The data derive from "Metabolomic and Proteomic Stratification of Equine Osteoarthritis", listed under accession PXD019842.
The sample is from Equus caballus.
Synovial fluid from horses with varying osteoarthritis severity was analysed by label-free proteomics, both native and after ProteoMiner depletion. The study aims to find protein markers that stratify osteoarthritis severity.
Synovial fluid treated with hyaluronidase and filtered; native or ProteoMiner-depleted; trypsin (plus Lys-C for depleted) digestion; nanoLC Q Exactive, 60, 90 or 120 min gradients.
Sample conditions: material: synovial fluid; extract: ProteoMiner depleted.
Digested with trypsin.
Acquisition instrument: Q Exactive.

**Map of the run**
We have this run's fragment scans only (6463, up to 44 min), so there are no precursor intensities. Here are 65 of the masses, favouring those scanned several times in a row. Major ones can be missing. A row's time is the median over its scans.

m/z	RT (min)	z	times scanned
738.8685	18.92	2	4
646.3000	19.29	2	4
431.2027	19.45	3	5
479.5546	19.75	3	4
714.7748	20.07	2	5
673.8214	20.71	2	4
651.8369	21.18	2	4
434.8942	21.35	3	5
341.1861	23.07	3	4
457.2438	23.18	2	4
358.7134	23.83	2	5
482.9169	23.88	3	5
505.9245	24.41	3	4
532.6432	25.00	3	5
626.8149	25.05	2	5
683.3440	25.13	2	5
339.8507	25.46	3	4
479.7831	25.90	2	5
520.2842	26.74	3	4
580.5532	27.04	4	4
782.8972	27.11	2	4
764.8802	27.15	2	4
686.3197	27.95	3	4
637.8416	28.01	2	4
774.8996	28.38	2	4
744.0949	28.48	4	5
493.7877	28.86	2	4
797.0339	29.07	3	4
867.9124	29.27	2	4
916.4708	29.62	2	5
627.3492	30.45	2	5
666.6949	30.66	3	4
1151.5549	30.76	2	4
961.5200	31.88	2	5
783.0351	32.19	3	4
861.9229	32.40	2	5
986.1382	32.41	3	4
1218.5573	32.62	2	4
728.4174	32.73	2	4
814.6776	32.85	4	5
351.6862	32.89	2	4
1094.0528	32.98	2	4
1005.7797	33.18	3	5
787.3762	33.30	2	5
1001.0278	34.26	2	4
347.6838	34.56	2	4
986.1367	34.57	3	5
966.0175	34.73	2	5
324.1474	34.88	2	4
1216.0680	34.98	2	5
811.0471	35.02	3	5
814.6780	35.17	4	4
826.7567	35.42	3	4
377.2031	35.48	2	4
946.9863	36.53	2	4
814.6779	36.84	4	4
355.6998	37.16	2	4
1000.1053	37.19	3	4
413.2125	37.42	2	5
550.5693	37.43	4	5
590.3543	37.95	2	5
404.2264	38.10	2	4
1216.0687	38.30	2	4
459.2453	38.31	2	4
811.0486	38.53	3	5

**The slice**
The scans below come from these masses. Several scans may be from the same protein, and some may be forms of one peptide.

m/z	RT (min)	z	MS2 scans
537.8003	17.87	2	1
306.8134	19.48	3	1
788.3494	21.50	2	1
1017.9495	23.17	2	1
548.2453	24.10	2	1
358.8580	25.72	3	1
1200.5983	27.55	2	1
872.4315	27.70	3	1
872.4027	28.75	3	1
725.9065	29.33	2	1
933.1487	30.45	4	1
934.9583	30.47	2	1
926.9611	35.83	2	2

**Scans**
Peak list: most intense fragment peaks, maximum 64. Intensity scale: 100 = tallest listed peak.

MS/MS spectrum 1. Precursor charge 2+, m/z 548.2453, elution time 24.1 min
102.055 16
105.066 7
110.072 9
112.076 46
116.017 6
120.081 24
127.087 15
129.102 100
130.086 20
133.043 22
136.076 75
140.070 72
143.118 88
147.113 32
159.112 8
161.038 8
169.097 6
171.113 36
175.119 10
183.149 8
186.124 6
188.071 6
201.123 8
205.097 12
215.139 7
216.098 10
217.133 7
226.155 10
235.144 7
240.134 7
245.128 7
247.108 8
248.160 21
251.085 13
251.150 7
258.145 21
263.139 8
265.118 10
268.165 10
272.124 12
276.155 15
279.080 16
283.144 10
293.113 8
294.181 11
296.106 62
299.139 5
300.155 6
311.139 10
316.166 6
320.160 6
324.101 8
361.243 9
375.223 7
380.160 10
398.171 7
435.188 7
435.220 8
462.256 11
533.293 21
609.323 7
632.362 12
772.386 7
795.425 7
Interpreted peaks: {"y1": 147.113, "y2": 276.155, "y3": 375.223, "y4": 462.256, "y5": 609.323, "y6": 772.386, "b2": 324.101, "y1-H2O": 129.102, "y1-NH3": 130.086, "y2-H2O": 258.145, "a1": 133.043, "a2": 296.106, "YFS-H2O internal": 380.160, "YFS internal": 398.171, "E immonium": 102.055, "F immonium": 120.081, "Y immonium": 136.076}
Call: C[Carbamidomethyl]YYFSVEK
Certainty: almost certain

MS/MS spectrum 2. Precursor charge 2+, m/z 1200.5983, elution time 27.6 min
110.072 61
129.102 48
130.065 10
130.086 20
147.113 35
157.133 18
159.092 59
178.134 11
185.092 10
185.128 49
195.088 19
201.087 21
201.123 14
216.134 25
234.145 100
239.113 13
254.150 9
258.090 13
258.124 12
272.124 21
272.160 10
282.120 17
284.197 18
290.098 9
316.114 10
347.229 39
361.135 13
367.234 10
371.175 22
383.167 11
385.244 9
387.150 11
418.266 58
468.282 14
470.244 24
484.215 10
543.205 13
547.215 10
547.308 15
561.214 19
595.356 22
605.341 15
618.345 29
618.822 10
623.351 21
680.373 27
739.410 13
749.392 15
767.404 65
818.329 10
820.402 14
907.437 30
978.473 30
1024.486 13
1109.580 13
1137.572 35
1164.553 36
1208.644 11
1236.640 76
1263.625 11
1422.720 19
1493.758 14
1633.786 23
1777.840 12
Interpreted peaks: {"y1": 147.113, "y2": 234.145, "y3": 347.229, "y4": 418.266, "y5": 547.308, "y6": 618.345, "y8": 820.402, "y9": 907.437, "y10": 978.473, "y11": 1164.553, "y12": 1263.625, "y15": 1633.786, "y17": 1777.840, "b2": 185.128, "b3": 284.197, "b4": 385.244, "b6": 623.351, "b7": 680.373, "b8": 767.404, "b10": 1024.486, "b11": 1137.572, "b12": 1236.640, "b12++": 618.822, "b13": 1422.720, "b14": 1493.758, "y1-H2O": 129.102, "y1-NH3": 130.086, "y2-H2O": 216.134, "b4-H2O": 367.234, "b5-H2O": 468.282, "b6-H2O": 605.341, "b8-H2O": 749.392, "a2": 157.133, "a6": 595.356, "a8": 739.410, "a11": 1109.580, "a12": 1208.644, "SP internal": 185.092, "HG internal": 195.088, "AE internal": 201.087, "VT internal": 201.123, "TH internal": 239.113, "AVT-H2O internal": 254.150, "PC[Carbamidomethyl] internal": 258.090, "WA internal": 258.124, "AEA internal": 272.124, "AVT internal": 272.160, "HGS internal": 282.120, "SSD internal": 290.098, "DAE internal": 316.114, "ASSD internal": 361.135, "PC[Carbamidomethyl]L internal": 371.175, "THGS internal": 383.167, "DAEA internal": 387.150, "PC[Carbamidomethyl]LV internal": 470.244, "H immonium": 110.072, "W immonium": 159.092}
Call: LAVTTHGSPC[Carbamidomethyl]LVWASSDAEALSK
Certainty: almost certain

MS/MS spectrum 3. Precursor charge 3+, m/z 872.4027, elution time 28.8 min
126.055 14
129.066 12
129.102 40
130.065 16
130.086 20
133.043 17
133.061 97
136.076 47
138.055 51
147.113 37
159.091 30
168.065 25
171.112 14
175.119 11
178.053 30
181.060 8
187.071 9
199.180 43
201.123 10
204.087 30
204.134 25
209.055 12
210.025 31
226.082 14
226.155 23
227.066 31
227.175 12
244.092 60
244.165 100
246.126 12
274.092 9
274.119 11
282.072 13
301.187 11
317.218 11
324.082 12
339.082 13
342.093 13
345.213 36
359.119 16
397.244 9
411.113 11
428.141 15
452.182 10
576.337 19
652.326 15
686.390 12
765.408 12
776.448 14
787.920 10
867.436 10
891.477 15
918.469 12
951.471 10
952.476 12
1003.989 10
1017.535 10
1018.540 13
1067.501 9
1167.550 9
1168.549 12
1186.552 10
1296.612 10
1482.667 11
Interpreted peaks: {"y1": 147.113, "y2": 244.165, "y3": 345.213, "y12++": 686.390, "y15++": 867.436, "y17++": 1003.989, "y20++": 1186.552, "b2": 244.092, "b3": 359.119, "y1-H2O": 129.102, "y1-NH3": 130.086, "y2-H2O": 226.155, "b2-H2O": 226.082, "b2-NH3": 227.066, "b3-NH3": 342.093, "b4-H2O": 428.141, "C(cam) immonium": 133.043, "Y immonium": 136.076, "W immonium": 159.091}
Call: DQDSYC[Carbamidomethyl]LC[Carbamidomethyl]SN[Deamidated]GRQTVSWLVTPK
Certainty: highly likely

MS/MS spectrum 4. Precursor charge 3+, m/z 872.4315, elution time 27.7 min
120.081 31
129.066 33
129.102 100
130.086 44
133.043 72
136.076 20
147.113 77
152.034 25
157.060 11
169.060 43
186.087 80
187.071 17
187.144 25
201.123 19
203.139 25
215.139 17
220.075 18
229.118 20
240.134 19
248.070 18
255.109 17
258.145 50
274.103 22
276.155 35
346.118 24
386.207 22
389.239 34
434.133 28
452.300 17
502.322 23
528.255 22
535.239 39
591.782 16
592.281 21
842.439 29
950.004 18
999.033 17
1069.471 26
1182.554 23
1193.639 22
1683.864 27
Interpreted peaks: {"y1": 147.113, "y2": 276.155, "y3": 389.239, "y4": 502.322, "y14": 1683.864, "y14++": 842.439, "y17++": 999.033, "b2": 186.087, "b3": 346.118, "y1-H2O": 129.102, "y1-NH3": 130.086, "y2-H2O": 258.145, "b2-NH3": 169.060, "SGE internal": 274.103, "C[Carbamidomethyl]SGE internal": 434.133, "C(cam) immonium": 133.043}
Call: GQC[Carbamidomethyl]SGEVTLPDC[Carbamidomethyl]PRLTNDILLEK
Certainty: highly likely

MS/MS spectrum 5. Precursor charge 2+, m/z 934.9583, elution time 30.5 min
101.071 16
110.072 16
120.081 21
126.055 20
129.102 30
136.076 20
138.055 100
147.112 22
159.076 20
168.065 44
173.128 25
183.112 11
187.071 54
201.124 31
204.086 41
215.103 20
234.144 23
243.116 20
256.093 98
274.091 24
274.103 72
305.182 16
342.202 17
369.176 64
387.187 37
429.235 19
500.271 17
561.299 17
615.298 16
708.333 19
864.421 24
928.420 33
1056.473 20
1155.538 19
Interpreted peaks: {"y1": 147.112, "y2": 234.144, "y3": 305.182, "y5": 561.299, "y6": 708.333, "y8": 928.420, "y9": 1056.473, "y10": 1155.538, "b2": 187.071, "b3": 274.103, "b4": 387.187, "b5": 500.271, "b6": 615.298, "y1-H2O": 129.102, "y8-CH4SO": 864.421, "b3-H2O": 256.093, "b4-H2O": 369.176, "a2": 159.076, "SL-CO internal": 173.128, "SL-H2O internal": 183.112, "SL internal": 201.124, "DV internal": 215.103, "LLD internal": 342.202, "SLLD internal": 429.235, "Q immonium": 101.071, "Y immonium": 136.076}
Call: DASLLDVVQGYM[Oxidation]QQASK
Certainty: almost certain

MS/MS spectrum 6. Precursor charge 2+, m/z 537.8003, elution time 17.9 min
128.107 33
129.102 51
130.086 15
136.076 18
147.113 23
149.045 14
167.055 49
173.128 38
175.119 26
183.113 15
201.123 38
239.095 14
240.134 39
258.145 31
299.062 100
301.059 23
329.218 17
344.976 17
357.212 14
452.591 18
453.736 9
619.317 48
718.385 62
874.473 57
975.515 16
Interpreted peaks: {"y1": 175.119, "y6": 619.317, "y7": 718.385, "y9": 874.473, "y10": 975.515, "b2": 201.123, "b3": 258.145, "b4": 357.212, "b2-H2O": 183.113, "b3-H2O": 240.134, "a2": 173.128, "a4": 329.218}
Call: VTGVVTQGASR
Certainty: almost certain

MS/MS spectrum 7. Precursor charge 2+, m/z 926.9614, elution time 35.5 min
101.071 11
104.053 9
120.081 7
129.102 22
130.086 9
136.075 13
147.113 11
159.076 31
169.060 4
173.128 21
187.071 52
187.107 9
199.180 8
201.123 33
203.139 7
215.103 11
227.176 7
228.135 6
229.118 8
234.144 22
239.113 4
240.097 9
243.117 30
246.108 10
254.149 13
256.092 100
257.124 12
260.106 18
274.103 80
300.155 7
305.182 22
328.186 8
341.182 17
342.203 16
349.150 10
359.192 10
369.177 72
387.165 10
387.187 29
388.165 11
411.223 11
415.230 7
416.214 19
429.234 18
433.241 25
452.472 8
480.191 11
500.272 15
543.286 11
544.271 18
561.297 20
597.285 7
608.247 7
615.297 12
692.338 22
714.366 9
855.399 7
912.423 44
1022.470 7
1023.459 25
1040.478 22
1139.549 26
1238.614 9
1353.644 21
Against scan 5, the neutral mass is about 15.99 Da lighter. Shared peaks include scan 5's b3, b4, b5, b6, y1, y2, y3 and y5. Shifted by that mass: that scan's y6 to 692.338, y8 to 912.423, y9 to 1040.478, y10 to 1139.549.
Interpreted peaks: {"y1": 147.113, "y2": 234.144, "y3": 305.182, "y4": 433.241, "y5": 561.297, "y6": 692.338, "y7": 855.399, "y8": 912.423, "y9": 1040.478, "y10": 1139.549, "y11": 1238.614, "y12": 1353.644, "b2": 187.071, "b3": 274.103, "b4": 387.187, "b5": 500.272, "b6": 615.297, "b7": 714.366, "y1-H2O": 129.102, "y1-NH3": 130.086, "y4-H2O": 415.230, "y4-NH3": 416.214, "y5-H2O": 543.286, "y5-NH3": 544.271, "y9-H2O": 1022.470, "y9-NH3": 1023.459, "b2-H2O": 169.060, "b3-H2O": 256.092, "b4-H2O": 369.177, "b6-H2O": 597.285, "a2": 159.076, "a3": 246.108, "a4": 359.192, "SL-CO internal": 173.128, "DV-CO internal": 187.107, "LL-CO internal": 199.180, "SL internal": 201.123, "DV internal": 215.103, "LL internal": 227.176, "VQ internal": 228.135, "LD internal": 229.118, "QQ internal": 257.124, "MQ internal": 260.106, "LDV internal": 328.186, "LLD internal": 342.203, "QGY internal": 349.150, "MQQ internal": 388.165, "SLLD internal": 429.234, "QGYM internal": 480.191, "Q immonium": 101.071, "M immonium": 104.053, "Y immonium": 136.075}
Call: DASLLDVVQGYMQQASK
Certainty: almost certain

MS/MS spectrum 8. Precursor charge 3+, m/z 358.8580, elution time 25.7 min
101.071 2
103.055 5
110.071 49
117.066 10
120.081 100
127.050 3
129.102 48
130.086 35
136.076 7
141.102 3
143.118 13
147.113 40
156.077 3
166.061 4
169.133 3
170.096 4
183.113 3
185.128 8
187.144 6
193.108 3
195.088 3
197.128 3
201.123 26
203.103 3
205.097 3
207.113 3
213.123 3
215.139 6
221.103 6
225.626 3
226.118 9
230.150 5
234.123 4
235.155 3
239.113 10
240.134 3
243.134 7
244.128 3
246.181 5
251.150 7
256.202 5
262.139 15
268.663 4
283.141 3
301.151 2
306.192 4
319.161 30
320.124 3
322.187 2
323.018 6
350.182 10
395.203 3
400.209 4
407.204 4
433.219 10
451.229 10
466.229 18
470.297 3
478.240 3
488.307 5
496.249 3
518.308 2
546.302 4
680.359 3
Interpreted peaks: {"y1": 147.113, "y2": 262.139, "y4": 496.249, "b2": 215.139, "y1-H2O": 129.102, "y1-NH3": 130.086, "y2-H2O": 244.128, "b2-H2O": 197.128, "a2": 187.144, "TH-H2O internal": 221.103, "TH internal": 239.113, "HI internal": 251.150, "H immonium": 110.071, "F immonium": 120.081}
Call: ITHINFSDK
Certainty: highly likely

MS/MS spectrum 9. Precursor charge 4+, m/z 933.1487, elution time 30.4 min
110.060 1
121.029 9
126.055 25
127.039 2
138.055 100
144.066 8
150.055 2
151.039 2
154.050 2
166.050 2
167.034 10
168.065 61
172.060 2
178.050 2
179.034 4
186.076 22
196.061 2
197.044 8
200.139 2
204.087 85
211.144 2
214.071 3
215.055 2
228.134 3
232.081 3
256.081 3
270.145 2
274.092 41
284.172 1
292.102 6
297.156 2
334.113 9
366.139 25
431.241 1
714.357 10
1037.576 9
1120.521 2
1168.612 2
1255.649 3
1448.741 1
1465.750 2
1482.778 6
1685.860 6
Interpreted peaks: {"y2": 284.172, "y3": 431.241, "y6": 714.357, "y9": 1037.576, "y10": 1168.612, "y11": 1255.649, "b2": 228.134, "b3-H2O": 297.156, "a2": 200.139, "oxonium HexNAc fragment": 138.055, "oxonium HexNAc fragment": 144.066, "oxonium HexNAc-2H2O": 168.065, "oxonium HexNAc-H2O": 186.076, "oxonium HexNAc": 204.087, "oxonium NeuAc-H2O": 274.092, "oxonium NeuAc": 292.102, "oxonium HexHexNAc": 366.139, "Y0": 1482.778, "Y1": 1685.860, "PL internal": 211.144}
Call: N[Glycan:HexNAc5Hex4NeuAc2]LSMPLLPADFHK selected as M+1
Certainty: highly likely

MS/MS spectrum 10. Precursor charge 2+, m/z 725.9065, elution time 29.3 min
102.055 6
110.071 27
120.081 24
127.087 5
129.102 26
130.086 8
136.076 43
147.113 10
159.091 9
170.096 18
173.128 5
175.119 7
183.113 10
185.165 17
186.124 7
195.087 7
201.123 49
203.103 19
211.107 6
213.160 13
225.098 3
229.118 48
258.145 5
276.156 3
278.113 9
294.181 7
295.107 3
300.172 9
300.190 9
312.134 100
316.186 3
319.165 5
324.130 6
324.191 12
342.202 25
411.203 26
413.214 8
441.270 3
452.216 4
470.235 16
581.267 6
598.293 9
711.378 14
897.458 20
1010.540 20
Interpreted peaks: {"y1": 147.113, "y2": 276.156, "y3": 413.214, "y4": 470.235, "y5": 598.293, "y6": 711.378, "y7": 897.458, "y8": 1010.540, "b2": 229.118, "b3": 342.202, "b4": 441.270, "y1-H2O": 129.102, "y1-NH3": 130.086, "y2-H2O": 258.145, "y5-NH3": 581.267, "b2-H2O": 211.107, "b3-H2O": 324.191, "a1": 102.055, "a2": 201.123, "VL-CO internal": 185.165, "GH internal": 195.087, "VL internal": 213.160, "LW internal": 300.172, "GHE internal": 324.130, "H immonium": 110.071, "W immonium": 159.091}
Call: EVLVLWLQGHEK
Certainty: almost certain

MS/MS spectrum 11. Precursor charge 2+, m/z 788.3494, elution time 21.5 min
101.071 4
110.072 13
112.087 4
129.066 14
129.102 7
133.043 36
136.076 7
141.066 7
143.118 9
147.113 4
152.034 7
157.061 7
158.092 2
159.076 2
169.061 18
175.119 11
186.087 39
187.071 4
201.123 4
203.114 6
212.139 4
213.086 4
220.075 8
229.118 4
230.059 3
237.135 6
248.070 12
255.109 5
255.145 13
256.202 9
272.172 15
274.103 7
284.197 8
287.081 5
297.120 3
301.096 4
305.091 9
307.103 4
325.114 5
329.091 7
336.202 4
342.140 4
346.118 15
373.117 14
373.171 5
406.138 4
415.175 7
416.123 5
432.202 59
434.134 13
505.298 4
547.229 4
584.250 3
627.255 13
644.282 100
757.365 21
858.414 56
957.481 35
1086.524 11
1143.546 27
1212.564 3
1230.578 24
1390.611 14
Relative to scan 4, this peptide measures about 1039.59 Da lighter. Shared peaks include that scan's b2 and b3. Moved by the same mass: that scan's y14 to 644.282 (y5 here).
Interpreted peaks: {"y1": 175.119, "y2": 272.172, "y3": 432.202, "y4": 547.229, "y5": 644.282, "y6": 757.365, "y7": 858.414, "y8": 957.481, "y9": 1086.524, "y10": 1143.546, "y11": 1230.578, "y12": 1390.611, "b2": 186.087, "b3": 346.118, "y2-NH3": 255.145, "y3-NH3": 415.175, "y5-NH3": 627.255, "y11-H2O": 1212.564, "b2-NH3": 169.061, "b3-NH3": 329.091, "b4-NH3": 416.123, "a2": 158.092, "GE-CO internal": 159.076, "GE internal": 187.071, "VT internal": 201.123, "PD internal": 213.086, "C[Carbamidomethyl]S-CO internal": 220.075, "EV internal": 229.118, "C[Carbamidomethyl]S-H2O internal": 230.059, "C[Carbamidomethyl]S internal": 248.070, "SGE internal": 274.103, "C[Carbamidomethyl]SG-H2O internal": 287.081, "C[Carbamidomethyl]SG internal": 305.091, "PDC[Carbamidomethyl] internal": 373.117, "SGEV internal": 373.171, "C[Carbamidomethyl]SGE internal": 434.134, "Q immonium": 101.071, "R-NH3 immonium": 112.087, "C(cam) immonium": 133.043}
Call: GQC[Carbamidomethyl]SGEVTLPDC[Carbamidomethyl]PR
Certainty: almost certain

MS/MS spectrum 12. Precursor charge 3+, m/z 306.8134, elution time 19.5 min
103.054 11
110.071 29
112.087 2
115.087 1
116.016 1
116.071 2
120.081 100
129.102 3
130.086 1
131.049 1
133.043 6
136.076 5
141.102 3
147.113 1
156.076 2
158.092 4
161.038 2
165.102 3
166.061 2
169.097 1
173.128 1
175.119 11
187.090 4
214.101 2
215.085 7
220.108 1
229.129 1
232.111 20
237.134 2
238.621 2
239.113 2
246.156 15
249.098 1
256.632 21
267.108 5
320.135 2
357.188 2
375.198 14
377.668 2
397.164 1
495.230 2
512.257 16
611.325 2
Interpreted peaks: {"y1": 175.119, "y2": 246.156, "y3": 375.198, "y4": 512.257, "y4++": 256.632, "y5": 611.325, "y1-NH3": 158.092, "y2-NH3": 229.129, "y3-H2O": 357.188, "y4-NH3": 495.230, "y6-NH3++": 377.668, "VH internal": 237.134, "HE-CO internal": 239.113, "HE-H2O internal": 249.098, "HE internal": 267.108, "C[Carbamidomethyl]VH internal": 397.164, "H immonium": 110.071, "R-NH3 immonium": 112.087, "F immonium": 120.081, "C(cam) immonium": 133.043}
Call: FC[Carbamidomethyl]VHEAR
Certainty: almost certain

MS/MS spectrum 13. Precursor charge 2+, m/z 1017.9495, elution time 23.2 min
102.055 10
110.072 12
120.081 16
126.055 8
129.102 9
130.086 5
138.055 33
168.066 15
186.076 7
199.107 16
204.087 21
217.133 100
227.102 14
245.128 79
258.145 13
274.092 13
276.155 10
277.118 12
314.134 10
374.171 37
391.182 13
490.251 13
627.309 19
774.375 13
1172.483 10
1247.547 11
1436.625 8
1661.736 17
Interpreted peaks: {"y2": 276.155, "y3": 391.182, "y4": 490.251, "y5": 627.309, "y6": 774.375, "y10": 1247.547, "y14": 1661.736, "b2": 245.128, "b3": 374.171, "y1-H2O": 129.102, "y1-NH3": 130.086, "y2-H2O": 258.145, "a2": 217.133, "EP-CO internal": 199.107, "EP internal": 227.102, "FE internal": 277.118, "PES internal": 314.134, "E immonium": 102.055, "H immonium": 110.072, "F immonium": 120.081}
Call: PFEPESTTEQDFHVDEK
Certainty: almost certain

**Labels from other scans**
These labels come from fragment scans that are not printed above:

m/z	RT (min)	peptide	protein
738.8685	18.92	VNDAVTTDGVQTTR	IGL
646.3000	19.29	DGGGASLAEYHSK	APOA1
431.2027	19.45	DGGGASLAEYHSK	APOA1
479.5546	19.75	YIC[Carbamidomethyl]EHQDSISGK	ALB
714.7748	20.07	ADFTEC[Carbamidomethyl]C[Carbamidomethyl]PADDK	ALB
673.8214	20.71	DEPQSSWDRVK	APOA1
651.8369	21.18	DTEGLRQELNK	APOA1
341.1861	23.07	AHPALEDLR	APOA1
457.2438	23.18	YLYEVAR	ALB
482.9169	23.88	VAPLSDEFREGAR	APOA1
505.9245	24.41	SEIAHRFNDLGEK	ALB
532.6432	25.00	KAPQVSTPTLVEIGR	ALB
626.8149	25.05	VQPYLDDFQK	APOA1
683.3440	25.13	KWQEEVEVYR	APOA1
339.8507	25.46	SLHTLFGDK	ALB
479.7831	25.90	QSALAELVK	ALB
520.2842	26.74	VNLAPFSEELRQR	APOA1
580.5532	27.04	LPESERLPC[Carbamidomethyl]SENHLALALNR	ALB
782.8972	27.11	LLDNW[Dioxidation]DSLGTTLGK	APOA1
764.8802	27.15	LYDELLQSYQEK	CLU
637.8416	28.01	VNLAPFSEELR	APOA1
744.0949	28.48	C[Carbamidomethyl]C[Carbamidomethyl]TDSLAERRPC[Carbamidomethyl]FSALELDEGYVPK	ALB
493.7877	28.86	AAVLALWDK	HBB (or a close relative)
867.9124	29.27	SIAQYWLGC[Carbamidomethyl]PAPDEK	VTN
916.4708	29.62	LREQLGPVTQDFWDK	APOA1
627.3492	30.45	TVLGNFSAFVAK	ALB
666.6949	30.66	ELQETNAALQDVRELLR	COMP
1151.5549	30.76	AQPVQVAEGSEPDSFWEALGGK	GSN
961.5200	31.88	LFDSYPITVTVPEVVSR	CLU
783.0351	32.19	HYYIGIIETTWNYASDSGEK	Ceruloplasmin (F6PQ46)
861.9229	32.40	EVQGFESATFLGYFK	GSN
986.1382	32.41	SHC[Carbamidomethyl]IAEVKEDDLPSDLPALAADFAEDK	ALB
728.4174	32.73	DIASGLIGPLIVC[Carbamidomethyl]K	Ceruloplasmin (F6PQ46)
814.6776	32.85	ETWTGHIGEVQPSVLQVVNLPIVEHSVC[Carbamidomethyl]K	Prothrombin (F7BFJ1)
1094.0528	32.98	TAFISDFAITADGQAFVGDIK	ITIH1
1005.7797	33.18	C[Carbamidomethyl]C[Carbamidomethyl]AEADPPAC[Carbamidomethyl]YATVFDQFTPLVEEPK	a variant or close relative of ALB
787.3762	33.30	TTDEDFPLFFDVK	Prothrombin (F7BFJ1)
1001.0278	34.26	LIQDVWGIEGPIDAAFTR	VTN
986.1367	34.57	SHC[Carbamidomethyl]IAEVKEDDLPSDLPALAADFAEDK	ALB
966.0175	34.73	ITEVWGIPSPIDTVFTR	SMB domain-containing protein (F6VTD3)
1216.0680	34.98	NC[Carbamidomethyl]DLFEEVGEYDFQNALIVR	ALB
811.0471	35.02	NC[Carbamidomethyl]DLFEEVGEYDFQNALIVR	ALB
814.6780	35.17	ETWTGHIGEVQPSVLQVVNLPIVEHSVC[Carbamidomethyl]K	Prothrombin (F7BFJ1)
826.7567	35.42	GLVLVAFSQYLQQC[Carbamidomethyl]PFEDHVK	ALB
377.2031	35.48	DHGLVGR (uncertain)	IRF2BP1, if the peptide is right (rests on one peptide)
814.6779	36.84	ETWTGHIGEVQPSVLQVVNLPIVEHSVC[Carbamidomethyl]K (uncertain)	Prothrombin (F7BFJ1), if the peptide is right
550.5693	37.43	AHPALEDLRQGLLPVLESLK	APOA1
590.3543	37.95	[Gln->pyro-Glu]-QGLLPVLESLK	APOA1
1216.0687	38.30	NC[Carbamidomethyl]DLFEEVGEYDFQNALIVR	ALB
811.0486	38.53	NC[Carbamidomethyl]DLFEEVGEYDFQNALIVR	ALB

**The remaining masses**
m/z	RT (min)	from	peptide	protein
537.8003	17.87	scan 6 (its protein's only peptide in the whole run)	VTGVVTQGASR	MFGE8 (rests on one peptide)
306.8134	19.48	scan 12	FC[Carbamidomethyl]VHEAR	PROC
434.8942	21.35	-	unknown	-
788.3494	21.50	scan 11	GQC[Carbamidomethyl]SGEVTLPDC[Carbamidomethyl]PR	AFM
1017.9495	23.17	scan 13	PFEPESTTEQDFHVDEK	SERPINA1
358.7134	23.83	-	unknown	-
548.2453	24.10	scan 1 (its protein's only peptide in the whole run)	C[Carbamidomethyl]YYFSVEK	COLEC12 (rests on one peptide)
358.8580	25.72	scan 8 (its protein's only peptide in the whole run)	ITHINFSDK	PPP1R42 (rests on one peptide)
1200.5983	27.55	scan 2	LAVTTHGSPC[Carbamidomethyl]LVWASSDAEALSK	Prothrombin (F7BFJ1)
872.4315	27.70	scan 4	GQC[Carbamidomethyl]SGEVTLPDC[Carbamidomethyl]PRLTNDILLEK	AFM
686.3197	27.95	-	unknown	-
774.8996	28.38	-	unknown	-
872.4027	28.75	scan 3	DQDSYC[Carbamidomethyl]LC[Carbamidomethyl]SN[Deamidated]GRQTVSWLVTPK	A2M
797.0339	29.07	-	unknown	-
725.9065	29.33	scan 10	EVLVLWLQGHEK	Ig-like domain-containing protein (H9GZV1)
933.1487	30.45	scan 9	N[Glycan:HexNAc5Hex4NeuAc2]LSMPLLPADFHK selected as M+1	SERPIND1
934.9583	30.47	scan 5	DASLLDVVQGYM[Oxidation]QQASK	APOC3
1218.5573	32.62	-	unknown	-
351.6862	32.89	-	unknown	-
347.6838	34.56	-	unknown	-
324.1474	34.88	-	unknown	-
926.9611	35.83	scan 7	DASLLDVVQGYMQQASK	APOC3
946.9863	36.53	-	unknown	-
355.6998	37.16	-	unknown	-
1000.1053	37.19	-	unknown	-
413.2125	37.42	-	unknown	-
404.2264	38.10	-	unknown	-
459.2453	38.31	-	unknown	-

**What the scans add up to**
- Scans 4 and 11: 2 peptides of Afamin (AFM, F7B3I5). These scans cover residues 75-97 of its 604 residues.